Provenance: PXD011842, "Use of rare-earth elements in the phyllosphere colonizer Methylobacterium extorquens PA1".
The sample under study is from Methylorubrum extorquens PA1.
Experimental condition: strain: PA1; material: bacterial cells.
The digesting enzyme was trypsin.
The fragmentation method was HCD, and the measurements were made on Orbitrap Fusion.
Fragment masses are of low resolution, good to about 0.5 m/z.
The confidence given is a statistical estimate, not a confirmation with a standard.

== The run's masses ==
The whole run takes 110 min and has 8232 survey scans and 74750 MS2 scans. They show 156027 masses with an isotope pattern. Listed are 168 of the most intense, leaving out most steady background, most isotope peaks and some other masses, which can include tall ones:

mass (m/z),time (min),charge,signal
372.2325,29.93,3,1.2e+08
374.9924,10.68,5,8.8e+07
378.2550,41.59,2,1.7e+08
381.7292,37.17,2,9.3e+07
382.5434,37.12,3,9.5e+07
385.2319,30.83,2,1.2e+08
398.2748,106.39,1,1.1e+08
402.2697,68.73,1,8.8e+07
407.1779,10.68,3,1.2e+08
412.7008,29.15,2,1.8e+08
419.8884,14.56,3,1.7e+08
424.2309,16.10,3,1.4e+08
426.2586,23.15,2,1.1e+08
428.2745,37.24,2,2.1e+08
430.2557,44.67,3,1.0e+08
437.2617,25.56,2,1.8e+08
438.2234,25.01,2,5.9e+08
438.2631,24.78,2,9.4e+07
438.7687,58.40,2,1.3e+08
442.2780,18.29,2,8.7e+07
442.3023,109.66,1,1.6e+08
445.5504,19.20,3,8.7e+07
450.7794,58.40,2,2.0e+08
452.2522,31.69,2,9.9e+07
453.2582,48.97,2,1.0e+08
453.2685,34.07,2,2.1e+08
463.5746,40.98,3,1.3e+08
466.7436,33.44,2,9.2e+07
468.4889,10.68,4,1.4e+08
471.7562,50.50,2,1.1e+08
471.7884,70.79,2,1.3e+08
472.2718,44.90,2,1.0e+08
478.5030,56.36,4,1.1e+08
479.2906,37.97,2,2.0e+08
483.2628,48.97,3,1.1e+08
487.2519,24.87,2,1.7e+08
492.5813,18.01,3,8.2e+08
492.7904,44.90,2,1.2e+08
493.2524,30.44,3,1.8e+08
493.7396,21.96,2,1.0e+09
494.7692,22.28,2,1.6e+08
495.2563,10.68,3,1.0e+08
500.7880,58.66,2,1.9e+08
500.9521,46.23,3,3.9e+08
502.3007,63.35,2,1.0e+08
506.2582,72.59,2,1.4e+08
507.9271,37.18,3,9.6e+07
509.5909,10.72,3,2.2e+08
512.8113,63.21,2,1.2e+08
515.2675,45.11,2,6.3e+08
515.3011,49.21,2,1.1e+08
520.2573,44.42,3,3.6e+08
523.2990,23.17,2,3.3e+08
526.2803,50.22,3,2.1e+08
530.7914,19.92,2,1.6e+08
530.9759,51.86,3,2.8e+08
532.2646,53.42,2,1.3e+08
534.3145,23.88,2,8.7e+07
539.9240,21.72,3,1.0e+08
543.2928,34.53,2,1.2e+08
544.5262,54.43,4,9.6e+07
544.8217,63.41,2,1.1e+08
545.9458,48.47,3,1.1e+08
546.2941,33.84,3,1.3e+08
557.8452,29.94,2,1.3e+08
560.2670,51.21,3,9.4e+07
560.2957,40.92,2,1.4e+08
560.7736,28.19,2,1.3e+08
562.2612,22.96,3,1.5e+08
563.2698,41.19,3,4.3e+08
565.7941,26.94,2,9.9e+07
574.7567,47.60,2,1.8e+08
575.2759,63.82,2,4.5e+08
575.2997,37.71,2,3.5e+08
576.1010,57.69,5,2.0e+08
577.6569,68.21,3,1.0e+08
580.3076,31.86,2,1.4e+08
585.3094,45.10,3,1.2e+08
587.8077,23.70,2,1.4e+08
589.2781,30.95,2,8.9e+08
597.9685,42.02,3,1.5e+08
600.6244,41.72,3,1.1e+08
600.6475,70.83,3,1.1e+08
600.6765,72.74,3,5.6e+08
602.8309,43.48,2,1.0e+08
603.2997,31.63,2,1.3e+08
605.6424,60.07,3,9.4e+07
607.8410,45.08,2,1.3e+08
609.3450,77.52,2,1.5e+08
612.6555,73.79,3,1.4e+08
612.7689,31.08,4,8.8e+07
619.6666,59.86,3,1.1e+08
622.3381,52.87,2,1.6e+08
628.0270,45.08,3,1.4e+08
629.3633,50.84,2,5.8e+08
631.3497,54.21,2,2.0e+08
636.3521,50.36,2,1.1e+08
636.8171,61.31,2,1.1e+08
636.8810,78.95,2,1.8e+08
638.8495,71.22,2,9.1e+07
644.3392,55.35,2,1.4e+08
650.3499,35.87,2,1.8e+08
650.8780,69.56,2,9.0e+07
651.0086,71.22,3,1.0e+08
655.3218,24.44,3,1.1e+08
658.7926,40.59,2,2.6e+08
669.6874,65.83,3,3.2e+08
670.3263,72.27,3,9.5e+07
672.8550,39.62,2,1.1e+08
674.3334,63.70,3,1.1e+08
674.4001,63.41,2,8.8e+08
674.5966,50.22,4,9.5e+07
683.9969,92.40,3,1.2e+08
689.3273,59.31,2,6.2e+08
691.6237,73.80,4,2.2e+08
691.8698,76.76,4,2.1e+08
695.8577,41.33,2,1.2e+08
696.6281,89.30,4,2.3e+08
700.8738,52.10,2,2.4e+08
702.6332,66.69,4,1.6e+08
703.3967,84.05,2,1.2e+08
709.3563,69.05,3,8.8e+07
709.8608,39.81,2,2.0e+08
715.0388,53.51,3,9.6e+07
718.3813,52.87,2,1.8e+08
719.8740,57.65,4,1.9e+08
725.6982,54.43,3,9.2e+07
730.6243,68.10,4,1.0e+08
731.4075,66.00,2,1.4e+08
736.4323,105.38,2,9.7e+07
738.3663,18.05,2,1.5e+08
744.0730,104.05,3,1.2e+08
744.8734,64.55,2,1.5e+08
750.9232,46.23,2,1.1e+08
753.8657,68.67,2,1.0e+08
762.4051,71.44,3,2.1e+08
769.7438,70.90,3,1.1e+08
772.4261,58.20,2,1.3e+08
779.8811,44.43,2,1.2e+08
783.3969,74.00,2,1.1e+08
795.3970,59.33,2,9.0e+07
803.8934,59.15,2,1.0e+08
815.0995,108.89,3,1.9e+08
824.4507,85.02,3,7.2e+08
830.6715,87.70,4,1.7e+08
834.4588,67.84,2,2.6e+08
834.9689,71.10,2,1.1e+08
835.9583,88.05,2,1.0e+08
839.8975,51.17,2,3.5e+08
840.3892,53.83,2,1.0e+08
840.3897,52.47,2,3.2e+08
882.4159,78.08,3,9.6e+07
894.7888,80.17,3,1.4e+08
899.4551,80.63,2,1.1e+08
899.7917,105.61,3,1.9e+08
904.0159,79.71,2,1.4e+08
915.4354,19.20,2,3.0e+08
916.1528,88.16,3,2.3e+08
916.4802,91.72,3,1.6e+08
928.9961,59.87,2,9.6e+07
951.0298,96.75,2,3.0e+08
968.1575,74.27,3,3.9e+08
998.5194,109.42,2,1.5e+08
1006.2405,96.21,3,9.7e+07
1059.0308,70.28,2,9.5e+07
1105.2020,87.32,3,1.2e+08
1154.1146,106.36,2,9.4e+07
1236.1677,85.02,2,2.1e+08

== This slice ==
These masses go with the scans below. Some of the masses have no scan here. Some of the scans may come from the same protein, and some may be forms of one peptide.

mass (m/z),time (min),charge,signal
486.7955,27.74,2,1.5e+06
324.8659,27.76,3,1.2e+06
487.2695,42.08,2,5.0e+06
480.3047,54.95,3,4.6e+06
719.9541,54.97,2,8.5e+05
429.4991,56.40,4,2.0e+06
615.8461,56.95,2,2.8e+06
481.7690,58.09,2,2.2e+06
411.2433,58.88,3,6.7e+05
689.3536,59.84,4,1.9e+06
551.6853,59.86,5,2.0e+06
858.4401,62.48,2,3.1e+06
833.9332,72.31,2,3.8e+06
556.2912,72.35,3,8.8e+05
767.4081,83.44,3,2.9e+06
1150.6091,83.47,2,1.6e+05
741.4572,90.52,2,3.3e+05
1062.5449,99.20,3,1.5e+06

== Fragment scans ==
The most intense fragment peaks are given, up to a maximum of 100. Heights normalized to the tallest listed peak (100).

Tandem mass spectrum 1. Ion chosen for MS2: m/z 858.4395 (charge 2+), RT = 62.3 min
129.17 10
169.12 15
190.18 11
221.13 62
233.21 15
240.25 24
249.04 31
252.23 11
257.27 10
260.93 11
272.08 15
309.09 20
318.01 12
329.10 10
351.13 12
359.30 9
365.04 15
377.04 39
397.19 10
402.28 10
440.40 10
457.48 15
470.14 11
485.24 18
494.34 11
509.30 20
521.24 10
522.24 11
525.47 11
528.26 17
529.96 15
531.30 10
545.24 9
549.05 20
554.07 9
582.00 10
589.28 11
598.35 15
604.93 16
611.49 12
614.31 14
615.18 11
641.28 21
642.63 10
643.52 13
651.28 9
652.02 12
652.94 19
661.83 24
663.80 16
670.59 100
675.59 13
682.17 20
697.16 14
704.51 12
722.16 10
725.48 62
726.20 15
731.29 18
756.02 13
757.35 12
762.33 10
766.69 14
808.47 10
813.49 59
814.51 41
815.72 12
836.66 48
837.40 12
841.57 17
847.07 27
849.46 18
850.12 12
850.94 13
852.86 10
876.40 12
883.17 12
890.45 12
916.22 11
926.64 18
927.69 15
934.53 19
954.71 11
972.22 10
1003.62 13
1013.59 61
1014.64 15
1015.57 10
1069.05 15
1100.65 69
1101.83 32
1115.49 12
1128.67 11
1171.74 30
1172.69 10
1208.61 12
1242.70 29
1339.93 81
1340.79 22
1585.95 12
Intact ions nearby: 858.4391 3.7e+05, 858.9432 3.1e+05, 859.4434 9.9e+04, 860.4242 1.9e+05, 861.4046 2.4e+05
Ions assigned: no ion series assigned
Peptide call: none found

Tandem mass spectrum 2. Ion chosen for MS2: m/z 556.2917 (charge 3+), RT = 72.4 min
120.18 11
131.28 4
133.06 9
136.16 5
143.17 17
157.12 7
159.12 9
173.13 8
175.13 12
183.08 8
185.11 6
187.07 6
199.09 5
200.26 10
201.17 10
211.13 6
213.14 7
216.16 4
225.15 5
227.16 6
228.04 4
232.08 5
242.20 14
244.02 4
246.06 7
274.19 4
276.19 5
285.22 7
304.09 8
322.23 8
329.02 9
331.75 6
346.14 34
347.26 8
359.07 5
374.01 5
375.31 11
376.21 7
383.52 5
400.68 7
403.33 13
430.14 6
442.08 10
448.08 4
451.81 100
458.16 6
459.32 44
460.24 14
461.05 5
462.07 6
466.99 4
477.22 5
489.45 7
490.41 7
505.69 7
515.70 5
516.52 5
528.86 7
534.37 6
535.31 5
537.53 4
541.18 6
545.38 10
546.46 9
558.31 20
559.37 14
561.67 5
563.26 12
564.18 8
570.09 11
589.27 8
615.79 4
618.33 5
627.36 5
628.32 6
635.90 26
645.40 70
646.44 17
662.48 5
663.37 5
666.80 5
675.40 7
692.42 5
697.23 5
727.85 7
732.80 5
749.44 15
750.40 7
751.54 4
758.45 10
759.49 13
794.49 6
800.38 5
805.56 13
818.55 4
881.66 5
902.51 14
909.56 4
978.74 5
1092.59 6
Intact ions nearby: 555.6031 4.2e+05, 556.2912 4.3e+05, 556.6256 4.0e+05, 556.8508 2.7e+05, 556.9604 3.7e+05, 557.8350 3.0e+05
Ions assigned: F immonium (120.18), y1-H2O (157.12), y1 (175.13), b2-NH3 (225.15), b2 (242.20), y3 (346.14), b7 2+ (375.31), y4 (459.32), y4 13C (460.24), b5-H2O (545.38), y5 (558.31), b5 (563.26), y6-H2O (627.36), y6-NH3 (628.32), y6 (645.40), y6 13C (646.44), b6 (662.48), b7 (749.44), b7 13C (750.40), y7 (758.45), b8 (909.56)
Peptide call: IQSSFVSC[Carbamidomethyl]ISVLGNR [near certain, 99%]
From: Flagellar motor protein MotA (BK022_09820, A0A1S1P1C1, Methylorubrum extorquens)

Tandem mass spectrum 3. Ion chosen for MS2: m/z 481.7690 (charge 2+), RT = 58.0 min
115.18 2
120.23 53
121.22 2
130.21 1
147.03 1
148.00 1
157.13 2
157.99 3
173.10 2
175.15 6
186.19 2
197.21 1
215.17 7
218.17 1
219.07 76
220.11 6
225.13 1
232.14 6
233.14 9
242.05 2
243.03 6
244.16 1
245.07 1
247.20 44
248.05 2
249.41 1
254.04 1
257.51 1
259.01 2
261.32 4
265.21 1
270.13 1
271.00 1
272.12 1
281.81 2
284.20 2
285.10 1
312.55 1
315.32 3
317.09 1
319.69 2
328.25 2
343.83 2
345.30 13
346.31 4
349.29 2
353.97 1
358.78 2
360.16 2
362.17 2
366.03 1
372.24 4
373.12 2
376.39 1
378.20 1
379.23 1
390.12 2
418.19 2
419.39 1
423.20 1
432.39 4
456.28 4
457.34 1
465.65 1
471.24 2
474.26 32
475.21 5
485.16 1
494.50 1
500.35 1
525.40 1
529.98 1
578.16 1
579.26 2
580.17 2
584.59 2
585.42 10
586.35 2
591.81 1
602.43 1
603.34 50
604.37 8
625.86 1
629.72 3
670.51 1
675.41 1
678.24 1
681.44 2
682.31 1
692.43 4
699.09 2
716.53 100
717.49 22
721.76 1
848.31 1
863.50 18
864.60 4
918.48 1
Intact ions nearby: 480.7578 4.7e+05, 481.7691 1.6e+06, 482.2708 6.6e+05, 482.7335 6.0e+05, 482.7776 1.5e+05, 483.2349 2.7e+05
Ions assigned: F immonium (120.23), y1 (175.15), y2-NH3 (215.17), a2 (219.07), y2 (232.14), b2 (247.20), y3-NH3 (328.25), y3 (345.30), y6 2+ (358.78), b3 (360.16), y7 2+ (432.39), y4-H2O (456.28), y4-H2O 13C (457.34), b4-H2O (471.24), y4 (474.26), y4 13C (475.21), y5-H2O (585.42), y5 (603.34), y5 13C (604.37), y6 (716.53), y6 13C (717.49), y7 (863.50), y7 13C (864.60)
Peptide call: VFLEELGR [near certain, 99%]
From: UDP-N-acetylglucosamine 2-epimerase (TK0001_1609, A0A2N9ALI2, Methylorubrum extorquens)

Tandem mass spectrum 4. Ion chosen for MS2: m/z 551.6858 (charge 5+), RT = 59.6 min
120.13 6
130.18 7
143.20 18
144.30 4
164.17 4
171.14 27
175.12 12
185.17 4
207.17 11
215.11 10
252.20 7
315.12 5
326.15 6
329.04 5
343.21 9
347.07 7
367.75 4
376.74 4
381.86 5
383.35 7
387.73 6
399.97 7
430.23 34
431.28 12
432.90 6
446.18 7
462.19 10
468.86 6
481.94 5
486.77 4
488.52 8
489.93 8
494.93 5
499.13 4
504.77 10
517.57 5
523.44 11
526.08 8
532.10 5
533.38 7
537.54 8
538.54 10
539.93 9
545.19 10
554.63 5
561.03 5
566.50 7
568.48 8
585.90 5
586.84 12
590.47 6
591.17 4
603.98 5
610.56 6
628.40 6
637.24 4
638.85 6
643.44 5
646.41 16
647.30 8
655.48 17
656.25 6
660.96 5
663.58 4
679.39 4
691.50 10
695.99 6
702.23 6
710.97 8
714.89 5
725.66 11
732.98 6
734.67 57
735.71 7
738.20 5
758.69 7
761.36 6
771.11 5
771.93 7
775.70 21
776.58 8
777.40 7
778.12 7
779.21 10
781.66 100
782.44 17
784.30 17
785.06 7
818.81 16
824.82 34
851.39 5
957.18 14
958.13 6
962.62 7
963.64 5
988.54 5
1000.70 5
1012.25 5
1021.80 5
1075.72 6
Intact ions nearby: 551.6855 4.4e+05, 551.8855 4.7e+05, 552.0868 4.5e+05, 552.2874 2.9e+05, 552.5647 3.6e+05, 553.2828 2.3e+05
Ions assigned: F immonium (120.13), a2 (143.20), b2 (171.14), y1 (175.12), y3-NH3 (326.15), y3 (343.21), y4 (430.23), y4 13C (431.28), y13 3+ (489.93), b9 2+ (538.54), y5 (545.19), y10 2+ (586.84), y11 2+ (655.48), y18 3+ (710.97), y13 2+ (734.67), y20 3+ (781.66), y14 2+ (784.30), y21 3+ (824.82)
Peptide call: LGLEPDRFFIVSAHREENVDSPAR [near certain, 99%]
From: UDP-N-acetylglucosamine 2-epimerase (TK0001_1609, A0A2N9ALI2, Methylorubrum extorquens)

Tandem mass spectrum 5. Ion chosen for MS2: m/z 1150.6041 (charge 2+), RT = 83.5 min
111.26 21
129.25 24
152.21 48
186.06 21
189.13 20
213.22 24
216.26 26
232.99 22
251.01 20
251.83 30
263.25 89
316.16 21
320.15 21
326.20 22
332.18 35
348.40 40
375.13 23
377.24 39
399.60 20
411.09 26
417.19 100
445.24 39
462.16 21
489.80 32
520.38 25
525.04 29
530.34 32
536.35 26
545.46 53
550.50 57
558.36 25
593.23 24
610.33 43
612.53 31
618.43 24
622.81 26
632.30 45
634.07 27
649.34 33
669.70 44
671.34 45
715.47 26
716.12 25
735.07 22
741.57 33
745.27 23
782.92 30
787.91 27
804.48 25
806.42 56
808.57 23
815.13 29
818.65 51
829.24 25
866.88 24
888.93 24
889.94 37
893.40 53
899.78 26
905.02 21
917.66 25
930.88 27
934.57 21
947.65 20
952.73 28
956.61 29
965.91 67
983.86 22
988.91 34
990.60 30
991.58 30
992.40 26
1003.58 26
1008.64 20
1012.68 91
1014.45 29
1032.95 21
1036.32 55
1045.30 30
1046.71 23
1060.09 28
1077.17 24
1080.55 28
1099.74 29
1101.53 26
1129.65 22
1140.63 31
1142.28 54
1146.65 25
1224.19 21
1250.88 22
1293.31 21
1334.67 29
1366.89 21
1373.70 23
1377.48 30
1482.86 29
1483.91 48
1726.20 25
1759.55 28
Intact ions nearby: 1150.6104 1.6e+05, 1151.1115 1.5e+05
Ions assigned: b2 (213.22), y2 (263.25), y3 (320.15), b3 (326.20), y4 (417.19), y5 (545.46), b5-H2O (558.36), y6 (632.30), b7 (804.48), y14 2+ (806.42), y7 (818.65), y8 (917.66), a9 (1003.58), b12-NH3 (1366.89), b13 (1482.86)
Peptide call: IVLSYIDQVNHTVWSKPGPF [near certain, 99%]
From: UDP-N-acetylglucosamine 2-epimerase (TK0001_1609, A0A2N9ALI2, Methylorubrum extorquens)

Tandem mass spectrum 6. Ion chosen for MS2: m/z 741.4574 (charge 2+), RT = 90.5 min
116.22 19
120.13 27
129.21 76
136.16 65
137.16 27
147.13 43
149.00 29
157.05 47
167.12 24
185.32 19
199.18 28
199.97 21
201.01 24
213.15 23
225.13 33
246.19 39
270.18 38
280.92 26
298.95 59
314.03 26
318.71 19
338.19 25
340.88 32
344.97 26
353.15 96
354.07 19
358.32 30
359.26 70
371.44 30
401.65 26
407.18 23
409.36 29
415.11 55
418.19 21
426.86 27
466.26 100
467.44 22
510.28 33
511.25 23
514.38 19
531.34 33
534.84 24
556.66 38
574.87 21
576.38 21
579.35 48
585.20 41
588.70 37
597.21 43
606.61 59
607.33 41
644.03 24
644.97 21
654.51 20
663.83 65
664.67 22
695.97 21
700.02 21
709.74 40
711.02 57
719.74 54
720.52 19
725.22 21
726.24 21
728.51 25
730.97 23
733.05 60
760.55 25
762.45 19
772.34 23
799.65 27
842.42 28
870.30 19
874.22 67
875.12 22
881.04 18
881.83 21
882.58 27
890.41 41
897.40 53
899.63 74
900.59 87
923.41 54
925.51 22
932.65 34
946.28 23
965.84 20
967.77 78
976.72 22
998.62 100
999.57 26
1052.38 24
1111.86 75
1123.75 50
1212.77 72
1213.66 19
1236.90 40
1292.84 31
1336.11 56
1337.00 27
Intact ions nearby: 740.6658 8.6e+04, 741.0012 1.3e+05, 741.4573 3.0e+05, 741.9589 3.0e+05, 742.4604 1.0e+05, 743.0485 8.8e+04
Ions assigned: a1 or y1-H2O (129.21), y1 (147.13), b1 (157.05), y2 (246.19), b2 (270.18), y3 (359.26), b3 or y6 2+ (371.44), b4-H2O (466.26), b4-H2O 13C (467.44), y10 2+ (556.66), y5 (585.20), y7 (842.42), y8-NH3 (882.58), b8 (897.40), y8 (899.63), b9-H2O (976.72), y9 (998.62), y9 13C (999.57), y10 (1111.86), b10 (1123.75), y11 (1212.77), y11 13C (1213.66), b11 (1236.90)
Peptide call: [Carbamyl]-ILTLVGTRPELVK [very likely, 85%]; else anything else [long shot, 15%]
From: UDP-N-acetylglucosamine 2-epimerase (TK0001_1609, A0A2N9ALI2, Methylorubrum extorquens)

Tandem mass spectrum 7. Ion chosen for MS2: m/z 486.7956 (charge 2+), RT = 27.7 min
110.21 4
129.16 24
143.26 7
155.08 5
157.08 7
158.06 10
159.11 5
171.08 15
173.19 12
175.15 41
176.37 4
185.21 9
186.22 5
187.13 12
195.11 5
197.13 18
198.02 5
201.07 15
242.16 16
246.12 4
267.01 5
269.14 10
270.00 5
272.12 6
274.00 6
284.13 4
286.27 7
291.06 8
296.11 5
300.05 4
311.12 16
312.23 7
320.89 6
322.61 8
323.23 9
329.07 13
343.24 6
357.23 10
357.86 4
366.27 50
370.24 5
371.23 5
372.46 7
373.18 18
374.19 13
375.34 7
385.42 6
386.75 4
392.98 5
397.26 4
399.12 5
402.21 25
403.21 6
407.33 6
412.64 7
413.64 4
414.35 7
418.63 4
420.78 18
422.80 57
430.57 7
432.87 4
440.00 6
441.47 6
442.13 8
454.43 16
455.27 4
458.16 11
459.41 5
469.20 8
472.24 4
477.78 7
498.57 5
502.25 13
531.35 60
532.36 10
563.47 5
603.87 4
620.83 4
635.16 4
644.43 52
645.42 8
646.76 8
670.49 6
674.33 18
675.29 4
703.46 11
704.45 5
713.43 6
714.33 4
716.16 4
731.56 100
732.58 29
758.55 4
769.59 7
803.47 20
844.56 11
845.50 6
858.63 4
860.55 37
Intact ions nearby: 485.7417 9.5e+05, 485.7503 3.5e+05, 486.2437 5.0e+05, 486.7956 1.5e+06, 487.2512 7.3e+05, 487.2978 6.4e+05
Ions assigned: b2 (129.16), y1-H2O (157.08), y1-NH3 (158.06), y1 (175.15), b3 (242.16), b4-H2O (311.12), b4 (329.07), y6 2+ (366.27), y3 (402.21), y3 13C (403.21), y7 2+ (422.80), y4 (531.35), y4 13C (532.36), y5 (644.43), y5 13C (645.42), b7 (670.49), y6-H2O (713.43), y6 (731.56), y6 13C (732.58), y7 (844.56), y7 13C (845.50)
Peptide call: GALSLEVKR [near certain, 99%]
From: Flagellar motor protein MotA (BK022_09820, A0A1S1P1C1, Methylorubrum extorquens)

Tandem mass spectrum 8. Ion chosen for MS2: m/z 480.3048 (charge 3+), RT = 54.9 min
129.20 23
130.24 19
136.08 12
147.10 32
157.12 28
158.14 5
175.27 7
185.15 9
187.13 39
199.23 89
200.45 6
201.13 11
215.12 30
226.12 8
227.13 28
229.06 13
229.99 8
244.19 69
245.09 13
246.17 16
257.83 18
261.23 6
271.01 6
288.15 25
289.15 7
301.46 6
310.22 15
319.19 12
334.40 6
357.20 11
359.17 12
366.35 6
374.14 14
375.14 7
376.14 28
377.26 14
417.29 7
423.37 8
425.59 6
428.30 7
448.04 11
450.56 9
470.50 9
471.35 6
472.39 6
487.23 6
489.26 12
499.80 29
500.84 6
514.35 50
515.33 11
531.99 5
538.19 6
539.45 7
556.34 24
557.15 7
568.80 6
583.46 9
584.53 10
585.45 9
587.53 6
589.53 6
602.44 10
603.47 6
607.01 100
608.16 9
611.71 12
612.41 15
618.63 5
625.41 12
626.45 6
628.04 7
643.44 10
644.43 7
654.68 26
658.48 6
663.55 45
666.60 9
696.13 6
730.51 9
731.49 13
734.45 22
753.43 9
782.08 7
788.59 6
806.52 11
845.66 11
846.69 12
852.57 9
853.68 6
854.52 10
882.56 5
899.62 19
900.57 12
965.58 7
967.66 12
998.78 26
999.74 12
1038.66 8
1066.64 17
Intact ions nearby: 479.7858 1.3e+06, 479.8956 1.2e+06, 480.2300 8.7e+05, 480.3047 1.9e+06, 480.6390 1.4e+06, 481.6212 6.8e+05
Relative to scan 6, this peptide measures about 43.01 Da lighter. The peaks in common include that scan's y1, y2, y3, y8 and y10 2+. Shifted by that mass: that scan's b2 to 227.13, b8 to 854.52.
Ions assigned: y1 (147.10), a2 (199.23), b2 (227.13), y2 (246.17), b3-H2O (310.22), y3 (359.17), y8 2+ (450.56), y9 2+ (499.80), y10 2+ (556.34), y11 2+ (607.01), y12 2+ (663.55), b8 (854.52), y8 (899.62), y8 13C (900.57)
Peptide call: ILTLVGTRPELVK [near certain, 99%]
From: UDP-N-acetylglucosamine 2-epimerase (TK0001_1609, A0A2N9ALI2, Methylorubrum extorquens)

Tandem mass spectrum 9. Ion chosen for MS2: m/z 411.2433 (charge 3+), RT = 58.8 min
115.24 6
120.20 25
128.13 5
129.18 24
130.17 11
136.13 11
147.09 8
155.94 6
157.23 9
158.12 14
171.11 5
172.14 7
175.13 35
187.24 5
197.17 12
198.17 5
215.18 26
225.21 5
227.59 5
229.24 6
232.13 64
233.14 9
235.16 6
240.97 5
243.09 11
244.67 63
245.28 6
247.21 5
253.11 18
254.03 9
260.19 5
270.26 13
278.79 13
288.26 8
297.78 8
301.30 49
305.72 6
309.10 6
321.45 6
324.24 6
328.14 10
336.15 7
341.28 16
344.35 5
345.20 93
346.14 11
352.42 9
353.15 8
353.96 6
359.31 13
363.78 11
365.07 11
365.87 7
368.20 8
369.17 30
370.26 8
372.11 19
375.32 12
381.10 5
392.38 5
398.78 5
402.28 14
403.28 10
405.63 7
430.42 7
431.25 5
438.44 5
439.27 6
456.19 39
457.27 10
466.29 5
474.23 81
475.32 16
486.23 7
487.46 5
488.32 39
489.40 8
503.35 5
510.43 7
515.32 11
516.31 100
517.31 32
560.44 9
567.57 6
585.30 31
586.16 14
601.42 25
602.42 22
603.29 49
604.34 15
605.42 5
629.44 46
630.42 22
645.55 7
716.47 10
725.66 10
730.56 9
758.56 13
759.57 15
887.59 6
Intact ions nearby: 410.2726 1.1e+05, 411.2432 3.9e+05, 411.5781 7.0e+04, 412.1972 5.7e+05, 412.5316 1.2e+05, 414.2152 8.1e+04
Against scan 3, the neutral mass is about 269.18 Da heavier. Recurring here: that scan's y1, y2, y3, y4, y5 and y6. Shifted by that mass: that scan's b2 to 516.31 (b4 here), b3 to 629.44 (b5 here).
Ions assigned: F immonium (120.20), y1-NH3 (158.12), y1 (175.13), y2 (232.13), b2-NH3 (253.11), b2 (270.26), y3-NH3 (328.14), a3 (341.28), y3 (345.20), b3 (369.17), b3 13C (370.26), y4-H2O (456.19), y4 (474.23), y4 13C (475.32), a4 (488.32), b4 (516.31), b4 13C (517.31), y5 (603.29), y5 13C (604.34), b5 (629.44), b5 13C (630.42), y6 (716.47), b6 (758.56), b7 (887.59)
Peptide call: LRVFLEELGR [near certain, 99%]
From: UDP-N-acetylglucosamine 2-epimerase (TK0001_1609, A0A2N9ALI2, Methylorubrum extorquens)

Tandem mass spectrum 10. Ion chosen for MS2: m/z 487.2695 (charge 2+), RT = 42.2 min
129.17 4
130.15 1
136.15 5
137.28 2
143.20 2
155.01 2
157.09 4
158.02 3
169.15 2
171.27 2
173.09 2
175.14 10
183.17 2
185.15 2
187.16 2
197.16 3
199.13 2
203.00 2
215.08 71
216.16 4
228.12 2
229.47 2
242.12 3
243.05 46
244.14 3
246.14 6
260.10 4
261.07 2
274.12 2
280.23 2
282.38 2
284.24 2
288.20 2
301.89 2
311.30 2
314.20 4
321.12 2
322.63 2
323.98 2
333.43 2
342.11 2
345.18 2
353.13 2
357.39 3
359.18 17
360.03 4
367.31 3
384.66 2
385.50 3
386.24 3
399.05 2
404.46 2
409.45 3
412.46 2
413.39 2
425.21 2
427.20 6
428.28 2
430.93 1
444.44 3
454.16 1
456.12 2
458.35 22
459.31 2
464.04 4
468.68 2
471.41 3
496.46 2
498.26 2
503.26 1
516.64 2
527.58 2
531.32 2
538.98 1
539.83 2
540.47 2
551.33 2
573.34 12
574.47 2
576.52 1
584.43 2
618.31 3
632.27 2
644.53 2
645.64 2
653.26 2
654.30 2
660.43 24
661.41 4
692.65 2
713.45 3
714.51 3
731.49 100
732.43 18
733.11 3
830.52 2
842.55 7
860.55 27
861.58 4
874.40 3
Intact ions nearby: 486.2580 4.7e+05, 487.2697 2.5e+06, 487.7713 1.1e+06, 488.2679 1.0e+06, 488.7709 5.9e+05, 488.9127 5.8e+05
Ions assigned: y1-H2O (157.09), y1 (175.14), a2 (215.08), b2 (243.05), y2 (246.14), b3 (314.20), y3 (359.18), y3 13C (360.03), y4 (458.35), y4 13C (459.31), b5-H2O (498.26), y5 (573.34), y5 13C (574.47), y6 (660.43), y6 13C (661.41), y7-H2O (713.45), y7 (731.49), y7 13C (732.43), y8-H2O (842.55), y8 (860.55), y8 13C (861.58)
Peptide call: IEASDVLAR [near certain, 99%]
From: UDP-N-acetylglucosamine 2-epimerase (TK0001_1609, A0A2N9ALI2, Methylorubrum extorquens)

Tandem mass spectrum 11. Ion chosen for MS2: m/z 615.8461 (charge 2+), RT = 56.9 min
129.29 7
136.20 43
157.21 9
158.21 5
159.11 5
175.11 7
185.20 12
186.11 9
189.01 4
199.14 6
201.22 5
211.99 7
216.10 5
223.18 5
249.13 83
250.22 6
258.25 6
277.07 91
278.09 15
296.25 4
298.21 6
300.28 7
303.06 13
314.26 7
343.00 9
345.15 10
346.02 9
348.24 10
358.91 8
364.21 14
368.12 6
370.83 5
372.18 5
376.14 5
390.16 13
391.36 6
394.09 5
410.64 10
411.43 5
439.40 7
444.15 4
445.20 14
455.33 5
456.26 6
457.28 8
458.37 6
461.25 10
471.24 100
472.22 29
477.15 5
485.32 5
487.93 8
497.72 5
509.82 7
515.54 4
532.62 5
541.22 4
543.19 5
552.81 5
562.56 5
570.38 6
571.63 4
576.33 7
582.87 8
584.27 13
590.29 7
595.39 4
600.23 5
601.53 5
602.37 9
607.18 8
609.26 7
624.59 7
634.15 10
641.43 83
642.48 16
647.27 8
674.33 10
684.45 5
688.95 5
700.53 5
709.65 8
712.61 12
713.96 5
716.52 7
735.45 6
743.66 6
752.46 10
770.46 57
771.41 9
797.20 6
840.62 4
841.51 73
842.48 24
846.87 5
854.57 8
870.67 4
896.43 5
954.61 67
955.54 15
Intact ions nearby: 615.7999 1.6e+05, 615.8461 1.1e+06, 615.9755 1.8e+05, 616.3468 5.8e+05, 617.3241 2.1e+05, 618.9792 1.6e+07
Ions assigned: y1-H2O (157.21), y1 (175.11), a2 (249.13), b2 (277.07), y2 (303.06), b3-H2O (372.18), b3 (390.16), b4 (461.25), y4 (471.24), y4 13C (472.22), y5 (584.27), b5 (590.29), y6 (641.43), y6 13C (642.48), b6 (647.27), y7-H2O (752.46), y7 (770.46), y7 13C (771.41), y8 (841.51), y8 13C (842.48), y9 (954.61), y9 13C (955.54)
Peptide call: YLLAEGLPAQR [near certain, 99%]
From: UDP-N-acetylglucosamine 2-epimerase (TK0001_1609, A0A2N9ALI2, Methylorubrum extorquens)

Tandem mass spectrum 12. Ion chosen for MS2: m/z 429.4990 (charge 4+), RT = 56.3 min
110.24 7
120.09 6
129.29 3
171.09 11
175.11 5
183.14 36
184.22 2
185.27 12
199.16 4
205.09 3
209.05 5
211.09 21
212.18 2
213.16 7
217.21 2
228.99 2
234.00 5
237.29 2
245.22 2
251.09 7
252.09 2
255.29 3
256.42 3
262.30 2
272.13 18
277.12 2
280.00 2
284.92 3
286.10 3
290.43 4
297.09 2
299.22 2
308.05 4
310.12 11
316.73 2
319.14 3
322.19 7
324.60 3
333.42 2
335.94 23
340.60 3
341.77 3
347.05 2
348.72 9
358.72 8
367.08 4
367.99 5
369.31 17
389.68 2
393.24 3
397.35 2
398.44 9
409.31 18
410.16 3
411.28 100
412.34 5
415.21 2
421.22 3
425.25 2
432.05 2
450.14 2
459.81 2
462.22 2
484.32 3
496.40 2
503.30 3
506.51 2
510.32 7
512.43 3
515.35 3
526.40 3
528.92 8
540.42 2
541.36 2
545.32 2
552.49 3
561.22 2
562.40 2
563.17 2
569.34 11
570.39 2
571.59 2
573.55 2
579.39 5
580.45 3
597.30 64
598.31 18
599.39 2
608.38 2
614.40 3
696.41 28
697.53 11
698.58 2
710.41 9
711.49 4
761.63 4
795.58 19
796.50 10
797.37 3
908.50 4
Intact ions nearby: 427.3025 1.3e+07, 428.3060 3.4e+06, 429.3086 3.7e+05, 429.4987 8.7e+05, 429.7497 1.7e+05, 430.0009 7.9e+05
Ions assigned: F immonium (120.09), y1 (175.11), b2 (251.09), y2 (272.13), b3 (322.19), y9 3+ (335.94), y6 2+ (348.72), b4 (393.24), y7 2+ (398.44), y3 (409.31), y3 13C (410.16), y9 2+ (503.30), a6 (569.34), y5 or b6 (597.30), y6 (696.41), b7 (710.41), b7 13C (711.49), y7 (795.58), y7 13C (796.50), y8 (908.50)
Peptide call: LHAAFGLPIVVSTHPR [near certain, 99%]
From: UDP-N-acetylglucosamine 2-epimerase (TK0001_1609, A0A2N9ALI2, Methylorubrum extorquens)

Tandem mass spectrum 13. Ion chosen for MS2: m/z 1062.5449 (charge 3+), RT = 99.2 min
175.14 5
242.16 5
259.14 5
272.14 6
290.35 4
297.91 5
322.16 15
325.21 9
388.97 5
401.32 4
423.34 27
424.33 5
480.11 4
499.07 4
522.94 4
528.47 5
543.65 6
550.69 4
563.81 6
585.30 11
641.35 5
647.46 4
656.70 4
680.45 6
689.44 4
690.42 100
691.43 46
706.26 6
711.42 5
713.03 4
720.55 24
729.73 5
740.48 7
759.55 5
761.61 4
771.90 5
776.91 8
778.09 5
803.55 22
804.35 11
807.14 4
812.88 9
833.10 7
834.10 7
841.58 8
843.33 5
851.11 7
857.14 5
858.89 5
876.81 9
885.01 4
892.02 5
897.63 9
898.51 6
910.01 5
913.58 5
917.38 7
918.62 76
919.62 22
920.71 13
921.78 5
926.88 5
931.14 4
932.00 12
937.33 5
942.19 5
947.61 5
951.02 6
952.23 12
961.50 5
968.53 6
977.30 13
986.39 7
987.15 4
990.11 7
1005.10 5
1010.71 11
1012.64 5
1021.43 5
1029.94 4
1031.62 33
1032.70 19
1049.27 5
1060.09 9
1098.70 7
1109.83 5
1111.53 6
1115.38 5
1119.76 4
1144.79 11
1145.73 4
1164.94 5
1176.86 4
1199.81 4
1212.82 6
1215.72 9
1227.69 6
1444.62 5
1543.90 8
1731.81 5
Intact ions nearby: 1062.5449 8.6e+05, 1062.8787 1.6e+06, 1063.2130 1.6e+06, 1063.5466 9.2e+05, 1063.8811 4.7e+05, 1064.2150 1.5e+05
Ions assigned: y1 (175.14), b2 (242.16), y2 (322.16), b3-H2O (325.21), y3 (423.34), y3 13C (424.33), y6 (690.42), y6 13C (691.43), b14-H2O 2+ (720.55), b15-H2O 2+ (776.91), y7 (803.55), b16-H2O 2+ or b16-NH3 2+ (812.88), b8 (897.63), b8 13C (898.51), y8 (918.62), y8 13C (919.62), b19-H2O 2+ (977.30), b9 (1010.71), y9 (1031.62), y9 13C (1032.70), y10 (1144.79), y10 13C (1145.73), y11 (1215.72)
Peptide call: LQTSAHC[Carbamidomethyl]VLSDSGTIAEEAALLDLPAVTFR [very likely, 90%]
From: UDP-N-acetylglucosamine 2-epimerase (TK0001_1609, A0A2N9ALI2, Methylorubrum extorquens)

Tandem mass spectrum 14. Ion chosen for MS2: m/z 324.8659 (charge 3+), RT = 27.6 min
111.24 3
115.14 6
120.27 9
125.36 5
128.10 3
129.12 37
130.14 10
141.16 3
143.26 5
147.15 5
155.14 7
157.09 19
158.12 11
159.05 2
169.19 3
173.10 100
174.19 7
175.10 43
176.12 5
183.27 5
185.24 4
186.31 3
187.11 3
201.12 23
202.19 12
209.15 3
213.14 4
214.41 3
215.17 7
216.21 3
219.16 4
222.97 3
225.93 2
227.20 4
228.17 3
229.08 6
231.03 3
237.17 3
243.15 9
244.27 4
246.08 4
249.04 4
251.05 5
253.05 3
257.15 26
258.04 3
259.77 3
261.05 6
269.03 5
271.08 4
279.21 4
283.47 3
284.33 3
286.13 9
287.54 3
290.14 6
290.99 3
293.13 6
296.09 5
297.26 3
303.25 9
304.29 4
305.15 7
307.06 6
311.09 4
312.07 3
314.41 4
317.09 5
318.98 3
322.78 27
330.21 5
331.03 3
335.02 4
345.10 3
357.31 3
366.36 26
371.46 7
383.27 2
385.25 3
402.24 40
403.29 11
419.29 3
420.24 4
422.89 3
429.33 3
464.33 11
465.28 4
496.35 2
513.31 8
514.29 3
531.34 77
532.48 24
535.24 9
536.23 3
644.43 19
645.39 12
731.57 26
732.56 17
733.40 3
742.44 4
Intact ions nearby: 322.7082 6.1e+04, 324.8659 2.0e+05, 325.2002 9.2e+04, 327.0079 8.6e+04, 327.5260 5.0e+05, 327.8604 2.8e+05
Same neutral mass as scan 7, at another charge and at about the same time. Recurring here: that scan's b2, y1, y3, y4, y5, y6 and y6 2+.
Ions assigned: b2 (129.12), y1-H2O (157.09), y1 (175.10), y4-H2O 2+ (257.15), b6 2+ or y2-NH3 (286.13), y2 (303.25), y5 2+ (322.78), y6 2+ (366.36), y3 (402.24), y3 13C (403.29), y4-H2O (513.31), y4 (531.34), y4 13C (532.48), y5 (644.43), y6 (731.57)
Peptide call: GALSLEVKR [near certain, 99%]
From: Flagellar motor protein MotA (BK022_09820, A0A1S1P1C1, Methylorubrum extorquens)

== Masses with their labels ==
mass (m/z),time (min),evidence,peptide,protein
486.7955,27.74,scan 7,GALSLEVKR,Flagellar motor protein MotA (A0A1S1P1C1)
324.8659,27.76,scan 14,GALSLEVKR,Flagellar motor protein MotA (A0A1S1P1C1)
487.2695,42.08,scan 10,IEASDVLAR,UDP-N-acetylglucosamine 2-epimerase (A0A2N9ALI2)
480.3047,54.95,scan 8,ILTLVGTRPELVK,UDP-N-acetylglucosamine 2-epimerase (A0A2N9ALI2)
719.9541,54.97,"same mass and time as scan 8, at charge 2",ILTLVGTRPELVK,UDP-N-acetylglucosamine 2-epimerase (A0A2N9ALI2)
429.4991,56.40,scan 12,LHAAFGLPIVVSTHPR,UDP-N-acetylglucosamine 2-epimerase (A0A2N9ALI2)
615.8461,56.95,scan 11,YLLAEGLPAQR,UDP-N-acetylglucosamine 2-epimerase (A0A2N9ALI2)
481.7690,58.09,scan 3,VFLEELGR,UDP-N-acetylglucosamine 2-epimerase (A0A2N9ALI2)
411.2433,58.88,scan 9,LRVFLEELGR,UDP-N-acetylglucosamine 2-epimerase (A0A2N9ALI2)
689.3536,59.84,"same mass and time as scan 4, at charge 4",LGLEPDRFFIVSAHREENVDSPAR,UDP-N-acetylglucosamine 2-epimerase (A0A2N9ALI2)
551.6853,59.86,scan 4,LGLEPDRFFIVSAHREENVDSPAR,UDP-N-acetylglucosamine 2-epimerase (A0A2N9ALI2)
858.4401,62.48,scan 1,unknown,-
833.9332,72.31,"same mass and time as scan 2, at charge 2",IQSSFVSC[Carbamidomethyl]ISVLGNR,Flagellar motor protein MotA (A0A1S1P1C1)
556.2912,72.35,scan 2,IQSSFVSC[Carbamidomethyl]ISVLGNR,Flagellar motor protein MotA (A0A1S1P1C1)
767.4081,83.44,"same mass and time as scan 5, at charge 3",IVLSYIDQVNHTVWSKPGPF,UDP-N-acetylglucosamine 2-epimerase (A0A2N9ALI2)
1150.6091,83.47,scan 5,IVLSYIDQVNHTVWSKPGPF,UDP-N-acetylglucosamine 2-epimerase (A0A2N9ALI2)
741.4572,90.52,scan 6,[Carbamyl]-ILTLVGTRPELVK,UDP-N-acetylglucosamine 2-epimerase (A0A2N9ALI2)
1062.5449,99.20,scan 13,LQTSAHC[Carbamidomethyl]VLSDSGTIAEEAALLDLPAVTFR,UDP-N-acetylglucosamine 2-epimerase (A0A2N9ALI2)

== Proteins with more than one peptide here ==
- Scans 2, 7 and 14: 2 peptides of Flagellar motor protein MotA (BK022_09820, A0A1S1P1C1, Methylorubrum extorquens). These scans cover residues 116-124 and 204-218 of its 233 residues.
- Scans 3, 4, 5, 6, 8, 9, 10, 11, 12 and 13: 9 peptides of UDP-N-acetylglucosamine 2-epimerase (TK0001_1609, A0A2N9ALI2, Methylorubrum extorquens). These scans cover residues 4-16, 152-162, 181-239, 270-299 and 359-378 of its 378 residues.